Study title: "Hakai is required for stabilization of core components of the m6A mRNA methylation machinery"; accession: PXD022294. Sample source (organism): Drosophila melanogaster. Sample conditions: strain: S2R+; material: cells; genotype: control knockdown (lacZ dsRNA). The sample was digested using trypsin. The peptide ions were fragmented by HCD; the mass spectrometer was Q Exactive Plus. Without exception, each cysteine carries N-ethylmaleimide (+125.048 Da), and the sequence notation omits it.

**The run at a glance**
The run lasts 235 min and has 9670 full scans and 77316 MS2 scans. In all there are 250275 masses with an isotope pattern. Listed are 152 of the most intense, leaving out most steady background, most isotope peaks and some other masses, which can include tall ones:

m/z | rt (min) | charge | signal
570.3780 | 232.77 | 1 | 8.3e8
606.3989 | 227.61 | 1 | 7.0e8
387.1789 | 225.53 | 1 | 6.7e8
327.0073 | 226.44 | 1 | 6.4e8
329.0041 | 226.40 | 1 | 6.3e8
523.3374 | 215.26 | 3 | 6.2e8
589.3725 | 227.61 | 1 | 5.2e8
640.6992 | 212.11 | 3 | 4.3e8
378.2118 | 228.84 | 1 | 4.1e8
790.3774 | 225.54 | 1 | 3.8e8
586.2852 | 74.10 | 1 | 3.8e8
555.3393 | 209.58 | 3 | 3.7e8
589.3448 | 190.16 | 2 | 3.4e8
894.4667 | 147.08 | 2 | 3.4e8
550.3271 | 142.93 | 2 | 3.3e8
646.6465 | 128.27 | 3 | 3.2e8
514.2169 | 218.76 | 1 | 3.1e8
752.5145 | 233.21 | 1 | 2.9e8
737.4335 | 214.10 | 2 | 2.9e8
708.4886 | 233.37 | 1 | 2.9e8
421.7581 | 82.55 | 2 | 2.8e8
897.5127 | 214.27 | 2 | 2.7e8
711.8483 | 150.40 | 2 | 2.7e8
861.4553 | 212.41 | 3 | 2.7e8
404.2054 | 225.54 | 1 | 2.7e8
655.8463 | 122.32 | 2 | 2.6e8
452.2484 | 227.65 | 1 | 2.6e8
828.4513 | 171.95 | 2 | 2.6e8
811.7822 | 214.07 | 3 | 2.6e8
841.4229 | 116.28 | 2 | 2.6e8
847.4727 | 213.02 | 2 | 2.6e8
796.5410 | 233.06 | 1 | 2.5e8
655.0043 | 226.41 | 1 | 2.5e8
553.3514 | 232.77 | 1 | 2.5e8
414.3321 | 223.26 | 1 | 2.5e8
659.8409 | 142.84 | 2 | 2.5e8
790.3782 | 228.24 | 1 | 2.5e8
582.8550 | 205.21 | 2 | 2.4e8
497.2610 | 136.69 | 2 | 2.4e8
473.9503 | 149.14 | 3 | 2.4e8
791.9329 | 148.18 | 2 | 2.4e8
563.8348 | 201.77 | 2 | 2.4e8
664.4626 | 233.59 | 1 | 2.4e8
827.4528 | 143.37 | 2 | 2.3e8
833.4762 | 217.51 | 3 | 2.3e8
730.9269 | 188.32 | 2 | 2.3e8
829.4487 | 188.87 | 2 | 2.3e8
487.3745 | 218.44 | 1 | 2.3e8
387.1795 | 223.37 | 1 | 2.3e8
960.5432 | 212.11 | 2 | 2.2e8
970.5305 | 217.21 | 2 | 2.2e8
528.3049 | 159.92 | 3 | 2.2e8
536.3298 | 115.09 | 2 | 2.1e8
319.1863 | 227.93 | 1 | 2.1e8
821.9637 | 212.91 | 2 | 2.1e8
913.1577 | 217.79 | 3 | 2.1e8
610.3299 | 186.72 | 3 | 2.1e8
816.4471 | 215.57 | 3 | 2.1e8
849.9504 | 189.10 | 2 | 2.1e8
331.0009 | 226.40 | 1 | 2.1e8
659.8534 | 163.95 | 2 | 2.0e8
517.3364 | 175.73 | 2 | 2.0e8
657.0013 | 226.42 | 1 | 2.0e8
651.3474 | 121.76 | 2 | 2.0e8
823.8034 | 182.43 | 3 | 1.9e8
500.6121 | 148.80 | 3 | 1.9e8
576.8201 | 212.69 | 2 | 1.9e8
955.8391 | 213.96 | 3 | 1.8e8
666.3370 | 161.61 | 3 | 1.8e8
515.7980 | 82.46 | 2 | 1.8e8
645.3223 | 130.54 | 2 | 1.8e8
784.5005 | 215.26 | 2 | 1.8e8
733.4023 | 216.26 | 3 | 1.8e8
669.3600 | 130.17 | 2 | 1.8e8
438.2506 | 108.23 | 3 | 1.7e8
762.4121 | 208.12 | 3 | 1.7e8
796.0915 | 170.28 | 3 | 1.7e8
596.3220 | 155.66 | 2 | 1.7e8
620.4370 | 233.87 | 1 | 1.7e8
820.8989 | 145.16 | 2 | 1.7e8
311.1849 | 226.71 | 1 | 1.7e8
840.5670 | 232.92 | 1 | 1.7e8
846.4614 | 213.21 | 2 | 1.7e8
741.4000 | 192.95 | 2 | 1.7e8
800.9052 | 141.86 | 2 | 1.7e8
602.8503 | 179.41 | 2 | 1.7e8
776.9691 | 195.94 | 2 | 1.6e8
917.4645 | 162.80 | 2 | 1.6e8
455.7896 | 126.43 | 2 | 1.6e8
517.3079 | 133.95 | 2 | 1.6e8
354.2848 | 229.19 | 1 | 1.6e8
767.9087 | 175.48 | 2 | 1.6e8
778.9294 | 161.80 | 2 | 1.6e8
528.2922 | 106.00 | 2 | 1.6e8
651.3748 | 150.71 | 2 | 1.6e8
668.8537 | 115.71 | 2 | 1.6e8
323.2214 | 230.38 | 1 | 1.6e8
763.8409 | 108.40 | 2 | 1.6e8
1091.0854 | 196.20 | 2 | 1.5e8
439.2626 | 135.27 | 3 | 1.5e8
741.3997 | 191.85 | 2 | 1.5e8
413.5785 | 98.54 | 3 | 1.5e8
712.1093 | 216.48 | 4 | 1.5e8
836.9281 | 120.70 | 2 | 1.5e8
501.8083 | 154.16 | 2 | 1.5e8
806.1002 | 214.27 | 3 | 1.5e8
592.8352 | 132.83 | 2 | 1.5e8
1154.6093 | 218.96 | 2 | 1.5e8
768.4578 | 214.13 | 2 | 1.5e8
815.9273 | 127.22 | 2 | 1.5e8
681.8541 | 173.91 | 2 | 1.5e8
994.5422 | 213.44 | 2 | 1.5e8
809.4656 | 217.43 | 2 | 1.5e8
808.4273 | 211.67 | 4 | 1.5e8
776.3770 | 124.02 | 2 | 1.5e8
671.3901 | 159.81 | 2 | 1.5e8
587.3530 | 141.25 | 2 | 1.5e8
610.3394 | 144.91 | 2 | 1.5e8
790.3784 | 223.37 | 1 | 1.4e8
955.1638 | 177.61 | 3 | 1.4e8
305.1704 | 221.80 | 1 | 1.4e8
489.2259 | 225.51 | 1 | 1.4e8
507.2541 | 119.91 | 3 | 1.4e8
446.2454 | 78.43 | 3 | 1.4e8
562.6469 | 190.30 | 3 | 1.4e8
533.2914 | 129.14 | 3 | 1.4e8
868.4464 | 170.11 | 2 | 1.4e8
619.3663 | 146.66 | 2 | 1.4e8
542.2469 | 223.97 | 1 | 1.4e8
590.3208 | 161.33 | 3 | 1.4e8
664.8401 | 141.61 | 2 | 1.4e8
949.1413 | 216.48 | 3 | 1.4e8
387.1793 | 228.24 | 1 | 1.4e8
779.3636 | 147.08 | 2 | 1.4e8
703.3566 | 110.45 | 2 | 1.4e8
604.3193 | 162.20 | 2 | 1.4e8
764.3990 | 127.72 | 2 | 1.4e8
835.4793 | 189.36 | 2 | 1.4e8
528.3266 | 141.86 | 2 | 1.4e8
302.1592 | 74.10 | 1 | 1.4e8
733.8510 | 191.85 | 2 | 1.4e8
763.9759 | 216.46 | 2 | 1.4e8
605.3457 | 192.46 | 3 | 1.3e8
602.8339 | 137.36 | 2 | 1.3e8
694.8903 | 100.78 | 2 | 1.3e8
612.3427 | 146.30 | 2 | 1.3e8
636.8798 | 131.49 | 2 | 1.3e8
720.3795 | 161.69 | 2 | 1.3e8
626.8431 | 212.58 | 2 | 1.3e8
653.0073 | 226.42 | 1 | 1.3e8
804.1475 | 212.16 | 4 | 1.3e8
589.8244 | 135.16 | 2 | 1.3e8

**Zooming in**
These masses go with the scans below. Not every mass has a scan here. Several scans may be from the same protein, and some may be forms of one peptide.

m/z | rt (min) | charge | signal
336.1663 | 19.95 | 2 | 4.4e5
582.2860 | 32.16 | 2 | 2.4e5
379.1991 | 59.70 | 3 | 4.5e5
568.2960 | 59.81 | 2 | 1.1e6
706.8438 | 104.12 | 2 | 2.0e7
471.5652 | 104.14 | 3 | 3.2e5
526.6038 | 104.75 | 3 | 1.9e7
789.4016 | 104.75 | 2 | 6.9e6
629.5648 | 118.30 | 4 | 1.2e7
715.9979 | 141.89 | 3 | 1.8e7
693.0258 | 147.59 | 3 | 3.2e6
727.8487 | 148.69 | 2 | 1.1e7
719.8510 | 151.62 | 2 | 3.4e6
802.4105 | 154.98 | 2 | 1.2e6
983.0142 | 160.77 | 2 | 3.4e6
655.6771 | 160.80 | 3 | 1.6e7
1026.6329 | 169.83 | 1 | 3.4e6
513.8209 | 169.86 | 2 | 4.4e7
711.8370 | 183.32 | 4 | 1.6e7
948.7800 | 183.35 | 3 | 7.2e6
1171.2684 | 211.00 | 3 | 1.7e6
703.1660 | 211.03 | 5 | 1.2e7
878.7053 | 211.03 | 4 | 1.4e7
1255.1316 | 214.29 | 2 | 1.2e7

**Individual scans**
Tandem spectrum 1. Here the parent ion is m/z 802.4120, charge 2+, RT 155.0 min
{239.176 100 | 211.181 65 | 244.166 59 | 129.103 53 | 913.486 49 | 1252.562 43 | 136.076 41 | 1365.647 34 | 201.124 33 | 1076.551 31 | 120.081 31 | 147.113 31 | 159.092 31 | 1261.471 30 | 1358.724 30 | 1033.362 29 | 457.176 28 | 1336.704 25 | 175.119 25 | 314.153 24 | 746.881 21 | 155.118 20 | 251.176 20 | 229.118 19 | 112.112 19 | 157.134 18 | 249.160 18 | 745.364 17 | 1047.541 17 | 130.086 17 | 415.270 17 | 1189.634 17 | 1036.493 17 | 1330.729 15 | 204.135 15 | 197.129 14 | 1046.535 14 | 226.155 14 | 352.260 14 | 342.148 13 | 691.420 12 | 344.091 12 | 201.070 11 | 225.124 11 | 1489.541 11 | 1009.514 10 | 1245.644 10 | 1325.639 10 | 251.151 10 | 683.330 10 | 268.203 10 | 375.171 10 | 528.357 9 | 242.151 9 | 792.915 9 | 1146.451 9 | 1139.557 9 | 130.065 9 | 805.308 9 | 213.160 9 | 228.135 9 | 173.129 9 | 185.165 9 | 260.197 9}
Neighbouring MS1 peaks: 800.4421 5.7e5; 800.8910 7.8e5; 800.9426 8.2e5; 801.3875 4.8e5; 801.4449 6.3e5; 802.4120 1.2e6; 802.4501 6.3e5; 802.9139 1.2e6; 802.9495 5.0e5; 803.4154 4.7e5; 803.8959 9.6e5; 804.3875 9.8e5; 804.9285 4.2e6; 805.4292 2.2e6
Identified fragments:
y1 +K 147.11
y2 +G 204.14
y6 745.36
y8 +YQ 1036.49
y10 +SE 1252.56
y11 +I 1365.65
y11++ 683.33
b2 +(+26)-VL 239.18
b3 +I 352.26
y1-H2O 129.10
y1-NH3 130.09
a2 211.18
imm F 120.08
imm Y 136.08
Peptide matches:
1. (+26)-VLISEYQHFQEGK (prob. 80%)
Source protein: Importin-9 (Ipo9, Q9VGP4), if the peptide is right

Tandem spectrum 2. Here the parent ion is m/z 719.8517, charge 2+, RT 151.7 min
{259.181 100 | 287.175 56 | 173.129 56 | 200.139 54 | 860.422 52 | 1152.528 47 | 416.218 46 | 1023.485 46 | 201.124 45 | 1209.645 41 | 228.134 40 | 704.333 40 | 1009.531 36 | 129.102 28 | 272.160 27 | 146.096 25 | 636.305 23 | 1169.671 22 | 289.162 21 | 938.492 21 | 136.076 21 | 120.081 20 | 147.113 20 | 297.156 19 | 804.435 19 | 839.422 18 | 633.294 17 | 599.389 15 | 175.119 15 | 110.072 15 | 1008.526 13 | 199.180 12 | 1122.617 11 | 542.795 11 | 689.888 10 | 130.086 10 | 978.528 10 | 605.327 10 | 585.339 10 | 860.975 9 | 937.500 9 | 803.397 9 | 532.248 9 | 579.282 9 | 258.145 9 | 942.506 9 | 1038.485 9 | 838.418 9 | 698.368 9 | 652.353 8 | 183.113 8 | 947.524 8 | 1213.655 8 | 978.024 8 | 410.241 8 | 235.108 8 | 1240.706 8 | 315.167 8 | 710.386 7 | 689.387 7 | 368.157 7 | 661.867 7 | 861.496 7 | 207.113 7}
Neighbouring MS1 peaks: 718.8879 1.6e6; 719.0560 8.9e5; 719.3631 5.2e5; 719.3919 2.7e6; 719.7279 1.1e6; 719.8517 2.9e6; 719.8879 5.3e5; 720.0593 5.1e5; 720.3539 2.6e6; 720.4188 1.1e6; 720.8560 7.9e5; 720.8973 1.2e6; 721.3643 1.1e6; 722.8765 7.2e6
Identified fragments:
y1 +R 175.12
y2 +N 289.16
y4 +QD 532.25
y5 +T 633.29
y6 +A 704.33
y7 +V 803.40
y8 +G 860.42
y9 +Y 1023.49
y10 +E 1152.53
b2 +(+26)-LF 287.18
b3 +E 416.22
b4 +Y 579.28
b5 +G 636.31
a2 259.18
int GVA 228.13
int VAT 272.16
imm F 120.08
imm Y 136.08
Peptide matches:
1. (+26)-LFEYGVATQDNR (prob. 85%)
Source protein: Importin-9 (Ipo9, Q9VGP4)

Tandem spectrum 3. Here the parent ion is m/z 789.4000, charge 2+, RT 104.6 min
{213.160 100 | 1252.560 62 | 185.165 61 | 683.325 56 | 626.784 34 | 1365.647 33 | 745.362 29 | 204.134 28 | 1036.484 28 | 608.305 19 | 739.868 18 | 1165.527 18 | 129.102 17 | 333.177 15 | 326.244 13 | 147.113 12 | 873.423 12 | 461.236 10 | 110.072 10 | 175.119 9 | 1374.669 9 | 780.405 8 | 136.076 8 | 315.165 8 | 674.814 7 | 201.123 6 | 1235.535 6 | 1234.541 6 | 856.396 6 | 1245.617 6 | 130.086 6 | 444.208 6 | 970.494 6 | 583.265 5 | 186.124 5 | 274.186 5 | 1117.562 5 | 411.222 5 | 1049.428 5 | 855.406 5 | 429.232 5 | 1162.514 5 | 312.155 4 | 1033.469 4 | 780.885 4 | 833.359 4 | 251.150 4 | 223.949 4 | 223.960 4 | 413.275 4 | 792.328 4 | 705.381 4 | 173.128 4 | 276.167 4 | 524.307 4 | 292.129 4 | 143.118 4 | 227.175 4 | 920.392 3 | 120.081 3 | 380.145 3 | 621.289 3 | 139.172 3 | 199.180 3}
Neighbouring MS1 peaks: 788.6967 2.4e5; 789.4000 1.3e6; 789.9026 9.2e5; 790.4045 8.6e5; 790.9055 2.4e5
Identified fragments:
y1 +K 147.11
y2 +G 204.13
y3 +E 333.18
y4 +Q 461.24
y5 +F 608.31
y6 +H 745.36
y7 +Q 873.42
y8 +Y 1036.48
y9 +E 1165.53
y9++ 583.27
y10 +S 1252.56
y10++ 626.78
y11 +I 1365.65
y11++ 683.33
y12++ +L 739.87
b2 +VL 213.16
b3 +I 326.24
b4 +S 413.28
b6 +EY 705.38
b8 +QH 970.49
b9 +F 1117.56
b10 +Q 1245.62
b11 +E 1374.67
y1-H2O 129.10
y1-NH3 130.09
y2-H2O 186.12
y3-H2O 315.17
y4-NH3 444.21
y7-H2O 855.41
y7-NH3 856.40
y10-H2O 1234.54
y10-NH3 1235.54
y11-NH3++ 674.81
b5-H2O 524.31
a2 185.17
parent-NH3++ 780.89
int IS-CO 173.13
int LI-CO 199.18
int IS 201.12
int LI 227.18
int YQ 292.13
int SEY 380.15
imm H 110.07
imm F 120.08
imm Y 136.08
Peptide matches:
1. VLISEYQHFQEGK (prob. 99%)
Source protein: Importin-9 (Ipo9, Q9VGP4)

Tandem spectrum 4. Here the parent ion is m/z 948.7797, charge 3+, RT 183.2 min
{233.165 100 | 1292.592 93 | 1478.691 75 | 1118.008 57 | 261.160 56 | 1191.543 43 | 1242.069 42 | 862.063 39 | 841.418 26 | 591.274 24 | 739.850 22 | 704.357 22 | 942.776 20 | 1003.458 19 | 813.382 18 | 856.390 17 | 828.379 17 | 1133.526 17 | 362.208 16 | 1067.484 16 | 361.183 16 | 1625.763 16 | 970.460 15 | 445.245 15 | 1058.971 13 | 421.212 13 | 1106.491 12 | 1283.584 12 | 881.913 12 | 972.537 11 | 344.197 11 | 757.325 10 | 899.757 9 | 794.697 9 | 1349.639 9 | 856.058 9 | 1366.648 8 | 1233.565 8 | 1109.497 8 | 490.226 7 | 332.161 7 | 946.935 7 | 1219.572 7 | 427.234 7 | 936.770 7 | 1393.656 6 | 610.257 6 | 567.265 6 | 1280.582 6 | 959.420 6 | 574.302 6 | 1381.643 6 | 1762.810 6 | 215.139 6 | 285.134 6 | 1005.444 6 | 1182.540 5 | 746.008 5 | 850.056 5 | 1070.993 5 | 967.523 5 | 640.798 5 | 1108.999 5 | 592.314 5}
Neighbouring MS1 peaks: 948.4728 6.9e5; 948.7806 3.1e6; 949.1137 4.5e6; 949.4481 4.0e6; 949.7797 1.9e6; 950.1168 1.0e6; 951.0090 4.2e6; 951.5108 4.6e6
Identified fragments:
y3 +GER 361.18
y4 +E 490.23
y5 +T 591.27
y6 +L 704.36
y7 +H 841.42
y7++ 421.21
y8 +E 970.46
y9 +Y 1133.53
y9++ 567.27
y10 +F 1280.58
y10++ 640.80
y11 +T 1381.64
y12 +P 1478.69
y12++ 739.85
y13 +F 1625.76
y13++ 813.38
y14 +H 1762.81
y14++ 881.91
y16++ +NE 1003.46
y17++ +Q 1067.48
y18++ +T 1118.01
y19++ +F 1191.54
y20++ +T 1242.07
y20+++ 828.38
y21++ +T 1292.59
y21+++ 862.06
y22+++ +L 899.76
b2 +FL 261.16
b3 +T 362.21
b10 1219.57
b11 +F 1366.65
b17++ 1070.99
y17-NH3++ 1058.97
y18-H2O++ 1109.00
y18-NH3++ 1109.50
y19-H2O++ 1182.54
y21-H2O++ 1283.58
b3-H2O 344.20
b4-H2O 445.25
b5-H2O 592.31
b20-H2O++ 1233.57
a2 233.17
parent-H2O+++ 942.78
int LT 215.14
int HF 285.13
Peptide matches:
1. FLTTFTQNEHFPTFYEHLTEGER (prob. 99%)
Source protein: Importin-9 (Ipo9, Q9VGP4)

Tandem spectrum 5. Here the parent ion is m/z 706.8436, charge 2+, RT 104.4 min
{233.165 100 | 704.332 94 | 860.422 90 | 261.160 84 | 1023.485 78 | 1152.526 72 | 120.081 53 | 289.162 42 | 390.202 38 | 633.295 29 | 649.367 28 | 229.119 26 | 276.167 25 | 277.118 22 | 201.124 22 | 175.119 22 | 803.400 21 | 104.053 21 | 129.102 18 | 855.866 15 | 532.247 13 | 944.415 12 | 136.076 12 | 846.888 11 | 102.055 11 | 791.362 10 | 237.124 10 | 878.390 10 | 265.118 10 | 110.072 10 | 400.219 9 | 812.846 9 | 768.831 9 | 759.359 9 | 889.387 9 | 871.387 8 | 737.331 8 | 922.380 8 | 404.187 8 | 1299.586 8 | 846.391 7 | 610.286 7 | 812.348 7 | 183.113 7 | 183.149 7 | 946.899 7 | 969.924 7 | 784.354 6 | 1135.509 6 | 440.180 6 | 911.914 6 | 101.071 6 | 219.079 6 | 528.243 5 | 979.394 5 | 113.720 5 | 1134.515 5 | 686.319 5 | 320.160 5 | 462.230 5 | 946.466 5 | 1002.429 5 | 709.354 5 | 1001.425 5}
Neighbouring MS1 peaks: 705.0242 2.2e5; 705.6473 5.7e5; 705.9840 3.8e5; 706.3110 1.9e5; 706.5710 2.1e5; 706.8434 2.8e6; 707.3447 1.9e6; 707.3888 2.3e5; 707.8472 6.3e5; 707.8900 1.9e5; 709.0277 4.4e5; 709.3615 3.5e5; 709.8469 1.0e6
Relative to scan 2, the neutral mass is about 26.02 Da lighter. The peaks in common include that scan's y2, y4, y5, y6, y7, y8, y9 and y10. Shifted by that mass: scan 2's b2 to 261.16, b3 to 390.20, b5 to 610.29.
Identified fragments:
y1 +R 175.12
y2 +N 289.16
y3 +D 404.19
y4 +Q 532.25
y5 +T 633.30
y6 +A 704.33
y7 +V 803.40
y8 +G 860.42
y9 +Y 1023.49
y10 +E 1152.53
y11 +F 1299.59
b2 +LF 261.16
b3 +E 390.20
b5 +YG 610.29
b6 +V 709.35
y6-H2O 686.32
y10-H2O 1134.52
y10-NH3 1135.51
a2 233.17
int FE 277.12
int YGV 320.16
int VATQ 400.22
int FEY 440.18
imm Q 101.07
imm E 102.06
imm F 120.08
imm Y 136.08
Peptide matches:
1. LFEYGVATQDNR (prob. 99%)
Source protein: Importin-9 (Ipo9, Q9VGP4)

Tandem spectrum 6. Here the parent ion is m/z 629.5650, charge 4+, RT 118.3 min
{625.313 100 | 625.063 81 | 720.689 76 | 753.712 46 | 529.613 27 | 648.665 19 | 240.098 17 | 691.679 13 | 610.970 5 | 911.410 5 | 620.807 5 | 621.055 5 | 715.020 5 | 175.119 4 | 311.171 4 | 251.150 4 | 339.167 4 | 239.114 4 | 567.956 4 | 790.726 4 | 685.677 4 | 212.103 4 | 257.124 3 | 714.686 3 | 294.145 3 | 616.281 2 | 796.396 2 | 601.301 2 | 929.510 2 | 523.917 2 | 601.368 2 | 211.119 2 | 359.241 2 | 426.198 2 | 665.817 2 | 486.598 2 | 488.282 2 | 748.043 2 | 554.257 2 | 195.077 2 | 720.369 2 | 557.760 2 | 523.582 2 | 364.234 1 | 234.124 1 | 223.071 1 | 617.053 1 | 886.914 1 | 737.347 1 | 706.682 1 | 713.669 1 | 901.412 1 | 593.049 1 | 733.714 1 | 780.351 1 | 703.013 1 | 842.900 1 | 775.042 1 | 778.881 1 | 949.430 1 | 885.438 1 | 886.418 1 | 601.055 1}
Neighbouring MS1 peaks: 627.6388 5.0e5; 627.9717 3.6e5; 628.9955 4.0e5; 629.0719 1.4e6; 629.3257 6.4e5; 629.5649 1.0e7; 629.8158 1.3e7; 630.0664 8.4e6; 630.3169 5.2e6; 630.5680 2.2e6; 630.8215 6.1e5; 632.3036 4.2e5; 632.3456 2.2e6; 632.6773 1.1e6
Identified fragments: -
Peptide matches: no peptide assigned

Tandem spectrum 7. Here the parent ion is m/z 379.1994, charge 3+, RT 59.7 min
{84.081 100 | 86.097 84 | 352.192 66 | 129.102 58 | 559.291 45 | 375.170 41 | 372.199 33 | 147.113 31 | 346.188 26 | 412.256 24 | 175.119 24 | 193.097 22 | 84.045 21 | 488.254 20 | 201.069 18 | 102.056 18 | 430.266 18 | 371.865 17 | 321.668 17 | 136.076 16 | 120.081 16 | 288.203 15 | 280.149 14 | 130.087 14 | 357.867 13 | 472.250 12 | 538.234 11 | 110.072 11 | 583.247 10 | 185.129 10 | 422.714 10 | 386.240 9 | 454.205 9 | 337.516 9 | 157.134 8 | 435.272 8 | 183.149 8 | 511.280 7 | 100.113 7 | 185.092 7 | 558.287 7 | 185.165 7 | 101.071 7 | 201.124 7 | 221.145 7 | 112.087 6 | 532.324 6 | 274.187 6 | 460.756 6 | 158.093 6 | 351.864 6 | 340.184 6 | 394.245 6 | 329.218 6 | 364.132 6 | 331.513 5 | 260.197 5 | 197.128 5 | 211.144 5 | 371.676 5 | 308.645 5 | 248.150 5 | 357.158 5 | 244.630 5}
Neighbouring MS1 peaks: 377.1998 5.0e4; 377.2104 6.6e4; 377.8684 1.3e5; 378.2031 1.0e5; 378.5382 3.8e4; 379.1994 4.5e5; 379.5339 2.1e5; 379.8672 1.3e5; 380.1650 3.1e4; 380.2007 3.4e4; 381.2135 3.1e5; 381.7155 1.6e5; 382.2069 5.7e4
Identified fragments:
y1 +K 147.11
y2 +C 375.17
y3 +L 488.25
y3++ 244.63
y4 +A 559.29
y4++ 280.15
b3 +KVT 329.22
b4 +T 430.27
y1-H2O 129.10
y1-NH3 130.09
y2-H2O 357.16
b2-NH3 211.14
b4-H2O 412.26
parent-CH4SO+++ 357.87
imm K-NH3 84.08
imm L/I 86.10
Peptide matches:
1. KVTTM(ox)ALCK (prob. 99%)
Source protein: Importin-9 (Ipo9, Q9VGP4)

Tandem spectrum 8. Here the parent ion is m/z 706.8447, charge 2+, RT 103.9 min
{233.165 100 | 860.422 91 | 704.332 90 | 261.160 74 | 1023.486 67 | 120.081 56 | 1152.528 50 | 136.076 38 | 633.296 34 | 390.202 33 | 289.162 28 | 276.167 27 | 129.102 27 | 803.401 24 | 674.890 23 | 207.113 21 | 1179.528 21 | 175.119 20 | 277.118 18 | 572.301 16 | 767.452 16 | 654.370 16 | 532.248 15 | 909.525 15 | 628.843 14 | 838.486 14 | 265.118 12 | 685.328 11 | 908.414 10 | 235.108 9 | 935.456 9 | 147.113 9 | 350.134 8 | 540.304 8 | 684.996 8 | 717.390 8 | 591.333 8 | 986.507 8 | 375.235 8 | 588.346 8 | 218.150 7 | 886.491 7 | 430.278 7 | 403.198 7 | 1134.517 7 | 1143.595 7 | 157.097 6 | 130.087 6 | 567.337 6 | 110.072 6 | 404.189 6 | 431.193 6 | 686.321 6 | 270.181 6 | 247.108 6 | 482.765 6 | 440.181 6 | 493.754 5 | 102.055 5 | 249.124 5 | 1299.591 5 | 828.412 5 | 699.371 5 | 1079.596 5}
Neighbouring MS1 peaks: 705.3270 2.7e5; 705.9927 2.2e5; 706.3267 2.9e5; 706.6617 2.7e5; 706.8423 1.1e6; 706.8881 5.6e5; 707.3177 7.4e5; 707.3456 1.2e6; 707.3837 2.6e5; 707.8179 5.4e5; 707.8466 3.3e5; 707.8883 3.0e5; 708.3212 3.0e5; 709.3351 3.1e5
Same precursor as scan 5 and at about the same time. Shared peaks include that scan's y4, y5, y6, y7, y8, y9, y10 and y11.
Identified fragments:
y1 +R 175.12
y2 +N 289.16
y3 +D 404.19
y4 +Q 532.25
y5 +T 633.30
y6 +A 704.33
y7 +V 803.40
y8 +G 860.42
y9 +Y 1023.49
y10 +E 1152.53
y11 +F 1299.59
b2 +LF 261.16
b3 +E 390.20
y6-H2O 686.32
y10-H2O 1134.52
a2 233.17
int GV-CO 129.10
int GV 157.10
int FE-CO 249.12
int FE 277.12
int EYG 350.13
int FEY 440.18
imm E 102.06
imm F 120.08
imm Y 136.08
Peptide matches:
1. LFEYGVATQDNR (prob. 99%)
Source protein: Importin-9 (Ipo9, Q9VGP4)

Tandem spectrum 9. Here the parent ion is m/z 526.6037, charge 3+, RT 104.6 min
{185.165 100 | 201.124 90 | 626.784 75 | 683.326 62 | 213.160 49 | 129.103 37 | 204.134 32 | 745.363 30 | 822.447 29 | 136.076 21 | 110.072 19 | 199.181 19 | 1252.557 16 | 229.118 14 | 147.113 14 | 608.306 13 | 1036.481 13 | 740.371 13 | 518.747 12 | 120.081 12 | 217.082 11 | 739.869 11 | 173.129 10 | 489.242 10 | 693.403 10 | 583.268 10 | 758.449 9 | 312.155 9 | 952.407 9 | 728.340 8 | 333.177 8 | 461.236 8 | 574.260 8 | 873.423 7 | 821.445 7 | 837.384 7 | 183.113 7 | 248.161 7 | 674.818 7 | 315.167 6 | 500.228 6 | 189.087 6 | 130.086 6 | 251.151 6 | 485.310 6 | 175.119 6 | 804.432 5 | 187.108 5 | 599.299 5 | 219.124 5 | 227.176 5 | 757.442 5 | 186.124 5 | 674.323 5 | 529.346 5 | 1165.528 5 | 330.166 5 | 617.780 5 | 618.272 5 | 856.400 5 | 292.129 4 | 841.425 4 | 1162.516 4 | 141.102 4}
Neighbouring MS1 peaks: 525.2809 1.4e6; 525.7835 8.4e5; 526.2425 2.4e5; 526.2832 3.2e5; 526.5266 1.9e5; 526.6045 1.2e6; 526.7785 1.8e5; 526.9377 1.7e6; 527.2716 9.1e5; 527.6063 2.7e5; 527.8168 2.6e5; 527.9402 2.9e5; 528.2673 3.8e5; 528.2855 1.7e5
The same neutral mass as scan 3, at another charge and at about the same time. Recurring here: that scan's y7, y8, y9, y9++, y10, y10++, y11++ and y12++.
Identified fragments:
y1 +K 147.11
y2 +G 204.13
y3 +E 333.18
y4 +Q 461.24
y5 +F 608.31
y6 +H 745.36
y7 +Q 873.42
y8 +Y 1036.48
y8++ 518.75
y9 +E 1165.53
y9++ 583.27
y10 +S 1252.56
y10++ 626.78
y11++ +I 683.33
y12++ +L 739.87
b2 +VL 213.16
y1-H2O 129.10
y1-NH3 130.09
y2-H2O 186.12
y2-NH3 187.11
y3-H2O 315.17
y6-NH3 728.34
y7-NH3 856.40
y9-H2O++ 574.26
y10-H2O++ 617.78
y10-NH3++ 618.27
y11-H2O++ 674.32
y11-NH3++ 674.82
a2 185.17
int IS-CO 173.13
int IS-H2O 183.11
int SE-CO 189.09
int LI-CO 199.18
int IS 201.12
int SE 217.08
int LI 227.18
int YQ 292.13
int ISE-H2O 312.16
int ISE 330.17
imm H 110.07
imm F 120.08
imm Y 136.08
y12++ iso1 740.37
Peptide matches:
1. VLISEYQHFQEGK (prob. 99%)
Source protein: Importin-9 (Ipo9, Q9VGP4)

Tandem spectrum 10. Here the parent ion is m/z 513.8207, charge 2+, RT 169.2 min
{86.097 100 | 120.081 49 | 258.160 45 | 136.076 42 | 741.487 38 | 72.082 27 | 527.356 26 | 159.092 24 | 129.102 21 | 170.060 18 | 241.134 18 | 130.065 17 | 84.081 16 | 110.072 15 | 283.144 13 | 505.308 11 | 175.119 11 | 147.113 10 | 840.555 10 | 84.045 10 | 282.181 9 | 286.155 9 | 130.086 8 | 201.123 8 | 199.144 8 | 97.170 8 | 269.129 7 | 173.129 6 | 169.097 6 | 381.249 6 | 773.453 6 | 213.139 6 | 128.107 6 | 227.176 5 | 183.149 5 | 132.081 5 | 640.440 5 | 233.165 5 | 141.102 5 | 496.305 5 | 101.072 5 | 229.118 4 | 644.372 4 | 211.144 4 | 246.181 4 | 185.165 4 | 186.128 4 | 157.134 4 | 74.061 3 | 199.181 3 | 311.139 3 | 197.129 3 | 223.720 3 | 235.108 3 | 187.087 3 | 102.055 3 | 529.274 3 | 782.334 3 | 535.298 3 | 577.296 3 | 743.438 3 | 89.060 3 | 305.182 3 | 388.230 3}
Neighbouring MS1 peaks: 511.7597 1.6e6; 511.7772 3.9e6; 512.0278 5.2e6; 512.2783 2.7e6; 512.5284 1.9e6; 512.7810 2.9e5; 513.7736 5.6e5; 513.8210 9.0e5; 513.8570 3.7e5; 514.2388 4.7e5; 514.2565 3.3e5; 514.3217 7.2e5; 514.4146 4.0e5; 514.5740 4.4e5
Identified fragments:
y1 +K 147.11
y2 +V 246.18
y5 +PAL 527.36
y6 +I 640.44
y7 +T 741.49
y8 +V 840.56
b2 +WV 286.16
y1-H2O 129.10
y1-NH3 130.09
a2 258.16
parent-NH3++ 505.31
int PA-CO 141.10
int PA 169.10
int VT-CO 173.13
int IP-CO 183.15
int VT 201.12
int IP 211.14
int IPA 282.18
int PALV 381.25
imm V 72.08
imm T 74.06
imm K-NH3 84.08
imm L/I 86.10
imm W 159.09
Peptide matches:
1. WVTIPALVK (prob. 99%)
Source protein: Importin-9 (Ipo9, Q9VGP4)

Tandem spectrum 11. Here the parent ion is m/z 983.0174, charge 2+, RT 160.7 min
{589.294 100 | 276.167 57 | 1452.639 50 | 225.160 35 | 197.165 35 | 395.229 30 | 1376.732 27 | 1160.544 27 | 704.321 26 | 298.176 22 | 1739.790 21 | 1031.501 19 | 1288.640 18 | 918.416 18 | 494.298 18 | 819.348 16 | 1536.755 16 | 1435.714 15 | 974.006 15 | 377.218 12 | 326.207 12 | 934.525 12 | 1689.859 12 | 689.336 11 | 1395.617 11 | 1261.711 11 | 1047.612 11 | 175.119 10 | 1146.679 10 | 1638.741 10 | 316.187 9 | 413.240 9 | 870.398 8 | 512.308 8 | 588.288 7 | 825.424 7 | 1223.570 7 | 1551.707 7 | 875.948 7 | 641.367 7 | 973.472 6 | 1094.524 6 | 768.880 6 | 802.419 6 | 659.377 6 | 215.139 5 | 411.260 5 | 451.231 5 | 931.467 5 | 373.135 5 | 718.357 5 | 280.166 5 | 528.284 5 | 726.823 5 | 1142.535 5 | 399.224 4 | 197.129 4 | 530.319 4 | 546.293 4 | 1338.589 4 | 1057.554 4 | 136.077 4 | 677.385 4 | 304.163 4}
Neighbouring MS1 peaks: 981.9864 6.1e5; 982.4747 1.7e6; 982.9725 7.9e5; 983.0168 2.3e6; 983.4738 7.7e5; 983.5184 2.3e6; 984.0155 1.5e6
Identified fragments:
y1 +R 175.12
y2 +T 276.17
y5 +PTD 589.29
y6 +D 704.32
y7 +D 819.35
y8 +V 918.42
y9 +L 1031.50
y10 +E 1160.54
y11 +K 1288.64
y12 +F 1435.71
y12++ 718.36
y13 +T 1536.76
y13++ 768.88
y14++ +I 825.42
y15++ +T 875.95
b2 +LT 215.14
b3 +T 316.19
b5 +IT 530.32
b6 +F 677.39
b8 +KE 934.53
b9 +L 1047.61
b10 +V 1146.68
b11 +D 1261.71
b12 +D 1376.73
b15 +PTD 1689.86
y10-H2O 1142.54
b2-H2O 197.13
b3-H2O 298.18
b4-H2O 411.26
b5-H2O 512.31
b6-H2O 659.38
parent-H2O++ 974.01
int TFK 377.22
Peptide matches:
1. LTTITFKELVDDPTDTR (prob. 90%)
Source protein: Importin-9 (Ipo9, Q9VGP4)

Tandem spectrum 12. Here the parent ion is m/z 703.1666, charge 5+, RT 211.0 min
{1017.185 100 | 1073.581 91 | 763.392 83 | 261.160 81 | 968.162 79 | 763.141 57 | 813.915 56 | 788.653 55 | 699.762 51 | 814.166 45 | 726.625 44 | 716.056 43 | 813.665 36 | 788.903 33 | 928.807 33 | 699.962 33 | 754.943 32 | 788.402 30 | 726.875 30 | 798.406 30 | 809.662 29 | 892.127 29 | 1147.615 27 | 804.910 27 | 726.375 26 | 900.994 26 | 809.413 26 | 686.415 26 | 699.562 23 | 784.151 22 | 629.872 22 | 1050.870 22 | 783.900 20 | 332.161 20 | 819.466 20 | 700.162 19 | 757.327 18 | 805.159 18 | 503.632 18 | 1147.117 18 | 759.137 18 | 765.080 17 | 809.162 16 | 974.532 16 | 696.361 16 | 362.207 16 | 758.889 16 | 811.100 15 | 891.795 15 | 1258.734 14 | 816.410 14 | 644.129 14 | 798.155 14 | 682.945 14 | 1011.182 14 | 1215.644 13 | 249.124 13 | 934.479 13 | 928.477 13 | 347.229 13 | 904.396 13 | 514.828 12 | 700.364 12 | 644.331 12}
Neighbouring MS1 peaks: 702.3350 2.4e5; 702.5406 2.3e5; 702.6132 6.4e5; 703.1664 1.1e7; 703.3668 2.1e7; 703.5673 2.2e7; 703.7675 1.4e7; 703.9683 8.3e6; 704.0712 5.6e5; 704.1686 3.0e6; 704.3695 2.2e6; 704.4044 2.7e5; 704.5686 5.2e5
Against scan 4, this peptide measures about 667.48 Da heavier. Recurring here: that scan's b2 and b3. Moved by the same mass, divided by the ion's charge: that scan's y5 to 1258.73 (y11 here), y7++ to 754.94 (y13++ here), y9++ to 900.99 (y15++ here), y10++ to 974.53 (y16++ here), y12++ to 1073.58 (y18++ here).
Identified fragments:
y3 +LSK 347.23
y9++ 514.83
y11 +TE 1258.73
y11++ 629.87
y12++ +L 686.42
y13++ +H 754.94
y13+++ 503.63
y14++ +E 819.47
y15++ +Y 900.99
y16++ +F 974.53
y18++ +PT 1073.58
y18+++ 716.06
y19++ +F 1147.12
y19+++ 765.08
y20++ +H 1215.64
y22+++ +NE 891.80
y23+++ +Q 934.48
y24+++ +T 968.16
y25+++ +F 1017.19
y26+++ +T 1050.87
b2 +FL 261.16
b3 +T 362.21
parent-H2O^5 699.56
parent-NH3^5 699.76
int TF 249.12
parent-NH3^5 iso1 699.96
parent-NH3^5 iso2 700.16
parent-NH3^5 iso3 700.36
y22+++ iso1 892.13
y19++ iso1 1147.62
Peptide matches:
1. FLTTFTQNEHFPTFYEHLTEGERLILLSK (prob. 99%)
Source protein: Importin-9 (Ipo9, Q9VGP4)

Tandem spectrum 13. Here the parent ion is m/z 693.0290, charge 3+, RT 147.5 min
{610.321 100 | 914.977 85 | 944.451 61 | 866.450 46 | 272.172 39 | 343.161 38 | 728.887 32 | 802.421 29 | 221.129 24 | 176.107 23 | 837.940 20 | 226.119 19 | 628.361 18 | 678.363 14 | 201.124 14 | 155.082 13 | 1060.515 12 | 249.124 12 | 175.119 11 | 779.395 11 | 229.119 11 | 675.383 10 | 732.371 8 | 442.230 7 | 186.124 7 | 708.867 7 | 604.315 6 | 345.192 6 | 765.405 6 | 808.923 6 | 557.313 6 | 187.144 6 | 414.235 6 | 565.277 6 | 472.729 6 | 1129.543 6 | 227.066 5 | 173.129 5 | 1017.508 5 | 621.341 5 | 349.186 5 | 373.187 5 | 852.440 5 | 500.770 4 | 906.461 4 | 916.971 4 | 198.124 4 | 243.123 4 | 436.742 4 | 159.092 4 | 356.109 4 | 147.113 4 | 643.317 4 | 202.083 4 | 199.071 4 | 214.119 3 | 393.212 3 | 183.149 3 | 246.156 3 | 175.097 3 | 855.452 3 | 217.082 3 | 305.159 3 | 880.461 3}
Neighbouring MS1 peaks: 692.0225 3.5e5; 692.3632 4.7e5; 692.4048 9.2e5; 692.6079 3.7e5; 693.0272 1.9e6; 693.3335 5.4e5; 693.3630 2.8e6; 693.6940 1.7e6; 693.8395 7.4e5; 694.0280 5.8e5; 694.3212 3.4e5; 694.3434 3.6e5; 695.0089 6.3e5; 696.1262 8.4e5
Identified fragments:
y1 +R 175.12
y2 +P 272.17
y4 +RE 557.31
y7++ +PAF 436.74
y8++ +Q 500.77
y10++ +QI 621.34
y11++ +N 678.36
y12++ +T 728.89
y13++ +F 802.42
y14++ +A 837.94
y15++ +G 866.45
y16++ +P 914.98
y16+++ 610.32
b2 +FT 249.12
y7-NH3 855.45
y16-NH3++ 906.46
b10-NH3 1060.52
a2 221.13
int PG 155.08
int QP-CO 198.12
int QP 226.12
int PGAF 373.19
Peptide matches:
1. FTPGAFTNQIQPAFREPR (prob. 90%)
Source protein: Small ribosomal subunit protein uS2 (sta, P38979)

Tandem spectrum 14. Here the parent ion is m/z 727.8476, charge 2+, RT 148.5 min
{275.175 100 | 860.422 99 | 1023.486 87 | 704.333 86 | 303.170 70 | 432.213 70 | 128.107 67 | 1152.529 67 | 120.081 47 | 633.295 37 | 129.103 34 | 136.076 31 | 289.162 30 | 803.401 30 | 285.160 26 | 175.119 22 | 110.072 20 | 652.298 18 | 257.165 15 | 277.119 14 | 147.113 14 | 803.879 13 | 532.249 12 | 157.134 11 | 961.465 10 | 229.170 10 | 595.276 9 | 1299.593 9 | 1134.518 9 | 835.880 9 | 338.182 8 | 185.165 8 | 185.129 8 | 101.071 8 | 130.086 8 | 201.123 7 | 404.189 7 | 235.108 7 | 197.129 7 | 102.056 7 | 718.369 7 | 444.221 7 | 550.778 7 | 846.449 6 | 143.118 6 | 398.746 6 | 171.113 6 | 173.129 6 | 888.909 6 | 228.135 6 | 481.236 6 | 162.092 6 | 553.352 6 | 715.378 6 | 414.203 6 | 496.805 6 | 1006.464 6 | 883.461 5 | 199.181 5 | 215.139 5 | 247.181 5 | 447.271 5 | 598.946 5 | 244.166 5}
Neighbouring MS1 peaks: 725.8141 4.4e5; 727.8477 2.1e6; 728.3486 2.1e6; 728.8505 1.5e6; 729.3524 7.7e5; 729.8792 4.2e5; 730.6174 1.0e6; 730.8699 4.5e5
Compared with scan 8, the neutral mass is about 42.01 Da heavier. The peaks in common include scan 8's y4, y5, y6, y7, y8, y9, y10 and y11. Moved by the same mass: scan 8's b2 to 303.17, b3 to 432.21.
Identified fragments:
y1 +R 175.12
y2 +N 289.16
y3 +D 404.19
y4 +Q 532.25
y5 +T 633.30
y6 +A 704.33
y7 +V 803.40
y8 +G 860.42
y9 +Y 1023.49
y10 +E 1152.53
y11 +F 1299.59
b2 +(ac)-LF 303.17
b3 +E 432.21
b4 +Y 595.28
b5 +G 652.30
y9-NH3 1006.46
y10-H2O 1134.52
b2-H2O 285.16
b3-H2O 414.20
a1 128.11
a2 275.18
int VA-CO 143.12
int VA 171.11
int GVA 228.14
int FE 277.12
imm Q 101.07
imm E 102.06
imm F 120.08
imm Y 136.08
Peptide matches:
1. (ac)-LFEYGVATQDNR (prob. 80%)
Source protein: Importin-9 (Ipo9, Q9VGP4), if the peptide is right

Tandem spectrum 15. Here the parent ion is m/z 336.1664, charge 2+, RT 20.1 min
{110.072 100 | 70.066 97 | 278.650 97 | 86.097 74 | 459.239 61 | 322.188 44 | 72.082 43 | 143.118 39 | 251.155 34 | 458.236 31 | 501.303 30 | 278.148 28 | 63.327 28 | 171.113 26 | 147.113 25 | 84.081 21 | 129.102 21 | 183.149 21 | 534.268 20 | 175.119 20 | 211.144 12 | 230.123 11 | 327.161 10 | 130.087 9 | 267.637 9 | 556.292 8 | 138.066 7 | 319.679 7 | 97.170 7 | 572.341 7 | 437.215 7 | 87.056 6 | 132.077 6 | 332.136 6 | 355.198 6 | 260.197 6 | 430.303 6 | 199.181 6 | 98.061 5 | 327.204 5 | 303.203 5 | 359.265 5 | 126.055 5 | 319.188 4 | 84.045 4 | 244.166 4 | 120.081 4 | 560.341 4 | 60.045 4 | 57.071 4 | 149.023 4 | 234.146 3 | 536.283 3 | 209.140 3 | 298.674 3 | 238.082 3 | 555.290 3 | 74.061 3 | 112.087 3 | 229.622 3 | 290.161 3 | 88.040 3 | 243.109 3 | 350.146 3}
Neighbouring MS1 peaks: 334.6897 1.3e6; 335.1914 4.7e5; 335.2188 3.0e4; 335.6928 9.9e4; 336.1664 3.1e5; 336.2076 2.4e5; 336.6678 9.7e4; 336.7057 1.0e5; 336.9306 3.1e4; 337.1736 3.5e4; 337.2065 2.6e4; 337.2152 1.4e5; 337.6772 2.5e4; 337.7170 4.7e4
Identified fragments: -
Peptide matches: not identified

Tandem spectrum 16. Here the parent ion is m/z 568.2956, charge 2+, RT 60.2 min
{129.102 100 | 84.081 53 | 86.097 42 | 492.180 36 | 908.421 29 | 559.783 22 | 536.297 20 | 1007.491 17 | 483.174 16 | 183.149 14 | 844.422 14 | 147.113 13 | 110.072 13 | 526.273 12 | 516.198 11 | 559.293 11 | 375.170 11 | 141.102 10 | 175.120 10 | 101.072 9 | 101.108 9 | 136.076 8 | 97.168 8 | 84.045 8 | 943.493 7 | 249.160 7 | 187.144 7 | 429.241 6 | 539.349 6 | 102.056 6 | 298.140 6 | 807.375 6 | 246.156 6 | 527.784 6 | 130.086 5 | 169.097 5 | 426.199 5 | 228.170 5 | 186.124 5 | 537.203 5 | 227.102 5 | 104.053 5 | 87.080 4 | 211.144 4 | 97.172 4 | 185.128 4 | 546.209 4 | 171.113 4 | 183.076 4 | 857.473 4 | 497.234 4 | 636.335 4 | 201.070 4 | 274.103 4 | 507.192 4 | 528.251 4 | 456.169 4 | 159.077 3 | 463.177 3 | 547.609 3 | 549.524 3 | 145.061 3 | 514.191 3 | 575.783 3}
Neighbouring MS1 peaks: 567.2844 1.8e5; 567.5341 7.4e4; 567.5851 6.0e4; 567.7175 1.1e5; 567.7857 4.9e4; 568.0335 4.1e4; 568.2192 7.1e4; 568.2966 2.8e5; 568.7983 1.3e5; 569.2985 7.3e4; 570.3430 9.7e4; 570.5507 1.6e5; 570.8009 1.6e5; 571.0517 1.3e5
The same neutral mass as scan 7, in a different charge state and at about the same time. Shared peaks include scan 7's y1, y2 and y4.
Identified fragments:
y1 +K 147.11
y2 +C 375.17
y4 +AL 559.29
y6 +TM(ox) 807.38
y7 +T 908.42
y8 +V 1007.49
b2 +KV 228.17
y1-H2O 129.10
y1-NH3 130.09
y7-CH4SO 844.42
y8-CH4SO 943.49
b2-NH3 211.14
a1 101.11
parent-CH4SO++ 536.30
parent-NH3++ 559.78
imm K-NH3 84.08
imm L/I 86.10
imm M 104.05
Peptide matches:
1. KVTTM(ox)ALCK (prob. 99%)
Source protein: Importin-9 (Ipo9, Q9VGP4)

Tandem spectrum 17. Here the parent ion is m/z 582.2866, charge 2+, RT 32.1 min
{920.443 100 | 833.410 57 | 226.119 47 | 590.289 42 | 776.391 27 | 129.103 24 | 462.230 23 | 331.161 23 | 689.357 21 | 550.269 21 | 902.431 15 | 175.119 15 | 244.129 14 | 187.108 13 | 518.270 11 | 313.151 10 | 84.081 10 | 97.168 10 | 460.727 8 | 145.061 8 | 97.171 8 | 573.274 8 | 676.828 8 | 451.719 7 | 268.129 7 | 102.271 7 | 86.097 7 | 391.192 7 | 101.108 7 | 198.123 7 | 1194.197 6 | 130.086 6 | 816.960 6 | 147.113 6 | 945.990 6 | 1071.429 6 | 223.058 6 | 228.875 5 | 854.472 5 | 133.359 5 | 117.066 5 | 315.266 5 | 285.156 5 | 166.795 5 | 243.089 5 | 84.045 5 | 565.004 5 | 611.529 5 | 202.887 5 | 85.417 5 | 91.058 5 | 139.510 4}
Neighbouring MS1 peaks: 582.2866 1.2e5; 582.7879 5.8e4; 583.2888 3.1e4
Identified fragments:
y1 +R 175.12
y3 +TD 391.19
y4 +A 462.23
y5 +Q 590.29
y6 +V 689.36
y7 +S 776.39
y8 +G 833.41
y9 +S 920.44
y9++ 460.73
b2 +GS 145.06
b3 +V 244.13
b4 +S 331.16
y9-H2O 902.43
y9-H2O++ 451.72
b3-H2O 226.12
b4-H2O 313.15
a2 117.07
int SV 187.11
imm Q-NH3 84.05
Peptide matches:
1. GSVSGSVQATDR (prob. 99%)
Source protein: LD28546p (Dmel\CG2924, Q29R09)

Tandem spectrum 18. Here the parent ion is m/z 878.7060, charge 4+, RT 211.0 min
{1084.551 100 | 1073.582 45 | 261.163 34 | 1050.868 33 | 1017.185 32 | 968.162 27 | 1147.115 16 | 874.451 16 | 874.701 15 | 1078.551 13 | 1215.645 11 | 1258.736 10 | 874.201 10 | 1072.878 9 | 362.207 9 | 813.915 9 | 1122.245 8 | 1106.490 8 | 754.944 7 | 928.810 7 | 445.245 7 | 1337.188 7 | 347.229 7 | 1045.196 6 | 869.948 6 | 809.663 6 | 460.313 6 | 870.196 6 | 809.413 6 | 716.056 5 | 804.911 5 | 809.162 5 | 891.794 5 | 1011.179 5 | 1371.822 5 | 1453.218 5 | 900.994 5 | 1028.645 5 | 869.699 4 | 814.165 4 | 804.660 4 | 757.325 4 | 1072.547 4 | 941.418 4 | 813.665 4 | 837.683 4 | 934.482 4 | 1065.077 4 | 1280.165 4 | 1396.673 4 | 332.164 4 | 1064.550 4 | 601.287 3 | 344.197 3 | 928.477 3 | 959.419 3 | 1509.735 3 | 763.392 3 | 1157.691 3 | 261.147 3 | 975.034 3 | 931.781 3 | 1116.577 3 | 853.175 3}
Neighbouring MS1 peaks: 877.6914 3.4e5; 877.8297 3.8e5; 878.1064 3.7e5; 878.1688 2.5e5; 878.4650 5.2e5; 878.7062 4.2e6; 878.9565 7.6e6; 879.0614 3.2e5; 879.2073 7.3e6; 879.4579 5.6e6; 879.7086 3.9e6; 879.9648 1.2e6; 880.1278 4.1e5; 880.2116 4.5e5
Same neutral mass as scan 12, at another charge and at about the same time. The peaks in common include scan 12's y18+++, y19++, y20++, y22+++, y23+++, y24+++, y25+++ and y26+++.
Identified fragments:
y3 +LSK 347.23
y4 +L 460.31
y9 1028.65
y10 +E 1157.69
y11 +T 1258.74
y12 +L 1371.82
y13++ +H 754.94
y15++ +YE 900.99
y18++ +PTF 1073.58
y18+++ 716.06
y19++ +F 1147.12
y20++ +H 1215.65
y21++ +E 1280.17
y22++ +N 1337.19
y22+++ 891.79
y23+++ +Q 934.48
y24+++ +T 968.16
y25+++ +F 1017.19
y26+++ +T 1050.87
y27+++ +T 1084.55
y27++++ 813.67
y28+++ +L 1122.25
b2 +FL 261.16
b3 +T 362.21
y18-NH3++ 1065.08
b3-H2O 344.20
b4-H2O 445.25
b10-H2O++ 601.29
parent-H2O++++ 874.20
parent-NH3++++ 874.45
y27++++ iso1 813.92
y27++++ iso2 814.17
parent-NH3++++ iso1 874.70
Peptide matches:
1. FLTTFTQNEHFPTFYEHLTEGERLILLSK (prob. 99%)
Source protein: Importin-9 (Ipo9, Q9VGP4)

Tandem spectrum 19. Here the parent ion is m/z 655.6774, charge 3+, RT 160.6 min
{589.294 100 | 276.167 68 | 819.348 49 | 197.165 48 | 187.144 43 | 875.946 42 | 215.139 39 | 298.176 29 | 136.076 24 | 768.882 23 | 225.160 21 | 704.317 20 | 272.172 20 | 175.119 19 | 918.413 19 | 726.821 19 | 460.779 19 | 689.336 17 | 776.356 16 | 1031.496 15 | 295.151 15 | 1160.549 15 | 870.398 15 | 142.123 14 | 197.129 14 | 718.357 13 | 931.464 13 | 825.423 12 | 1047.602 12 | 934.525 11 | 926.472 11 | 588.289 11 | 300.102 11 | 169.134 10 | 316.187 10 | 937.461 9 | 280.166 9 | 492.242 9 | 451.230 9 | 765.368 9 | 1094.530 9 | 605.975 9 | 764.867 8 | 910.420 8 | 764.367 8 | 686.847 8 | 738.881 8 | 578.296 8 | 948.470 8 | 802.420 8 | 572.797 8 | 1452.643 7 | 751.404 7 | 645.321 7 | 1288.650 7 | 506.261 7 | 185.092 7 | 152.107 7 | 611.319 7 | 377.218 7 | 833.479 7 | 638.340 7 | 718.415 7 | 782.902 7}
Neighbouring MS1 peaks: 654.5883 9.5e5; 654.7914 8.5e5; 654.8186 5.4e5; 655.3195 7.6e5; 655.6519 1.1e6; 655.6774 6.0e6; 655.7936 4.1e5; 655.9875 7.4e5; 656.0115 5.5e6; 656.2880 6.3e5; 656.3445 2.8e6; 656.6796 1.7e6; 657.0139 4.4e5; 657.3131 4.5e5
Same neutral mass as scan 11, at another charge and at about the same time. The peaks in common include scan 11's y7, y8, y9, y10, y12++, y13++, y14++ and y15++.
Identified fragments:
y1 +R 175.12
y2 +T 276.17
y4 +TD 492.24
y5 +P 589.29
y5++ 295.15
y6 +D 704.32
y7 +D 819.35
y8 +V 918.41
y9 +L 1031.50
y10 +E 1160.55
y12++ +FK 718.36
y13++ +T 768.88
y14++ +I 825.42
y15++ +T 875.95
y16++ +T 926.47
b2 +LT 215.14
b3 +T 316.19
b8 934.53
b9 +L 1047.60
b2-H2O 197.13
b3-H2O 298.18
a2 187.14
int TFK 377.22
int TFKE 506.26
Peptide matches:
1. LTTITFKELVDDPTDTR (prob. 99%)
Source protein: Importin-9 (Ipo9, Q9VGP4)

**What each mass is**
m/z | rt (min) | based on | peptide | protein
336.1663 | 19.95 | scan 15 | unknown | -
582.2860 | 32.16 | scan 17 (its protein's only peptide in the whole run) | GSVSGSVQATDR | LD28546p (Q29R09) (rests on one peptide)
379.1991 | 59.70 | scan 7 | KVTTM(ox)ALCK | Ipo9
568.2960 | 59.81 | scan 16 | KVTTM(ox)ALCK | Ipo9
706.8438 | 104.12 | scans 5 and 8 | LFEYGVATQDNR | Ipo9
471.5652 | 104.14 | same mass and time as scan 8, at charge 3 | LFEYGVATQDNR | Ipo9
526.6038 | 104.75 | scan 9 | VLISEYQHFQEGK | Ipo9
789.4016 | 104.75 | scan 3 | VLISEYQHFQEGK | Ipo9
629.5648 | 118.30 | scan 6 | unknown | -
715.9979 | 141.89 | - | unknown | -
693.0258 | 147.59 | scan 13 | FTPGAFTNQIQPAFREPR | sta
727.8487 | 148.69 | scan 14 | (ac)-LFEYGVATQDNR (uncertain) | Ipo9, if the peptide is right
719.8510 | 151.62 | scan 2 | (+26)-LFEYGVATQDNR | Ipo9
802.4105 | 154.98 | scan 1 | (+26)-VLISEYQHFQEGK (uncertain) | Ipo9, if the peptide is right
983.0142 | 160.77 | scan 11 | LTTITFKELVDDPTDTR | Ipo9
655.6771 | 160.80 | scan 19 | LTTITFKELVDDPTDTR | Ipo9
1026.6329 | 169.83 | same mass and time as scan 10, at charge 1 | WVTIPALVK | Ipo9
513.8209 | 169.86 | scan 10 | WVTIPALVK | Ipo9
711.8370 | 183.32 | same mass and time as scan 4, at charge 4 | FLTTFTQNEHFPTFYEHLTEGER | Ipo9
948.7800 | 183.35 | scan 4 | FLTTFTQNEHFPTFYEHLTEGER | Ipo9
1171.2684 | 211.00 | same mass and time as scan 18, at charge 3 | FLTTFTQNEHFPTFYEHLTEGERLILLSK | Ipo9
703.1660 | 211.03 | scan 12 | FLTTFTQNEHFPTFYEHLTEGERLILLSK | Ipo9
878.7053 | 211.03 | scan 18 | FLTTFTQNEHFPTFYEHLTEGERLILLSK | Ipo9
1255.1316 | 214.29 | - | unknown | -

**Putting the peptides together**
- Scans 2, 3, 4, 5, 7, 8, 9, 10, 11, 12, 16, 18 and 19: 7 peptides of Importin-9 (Ipo9, Q9VGP4). These scans cover residues 848-885, 898-906, 910-922 and 986-1014 of its 1018 residues. Scans 1 and 14 may belong here too.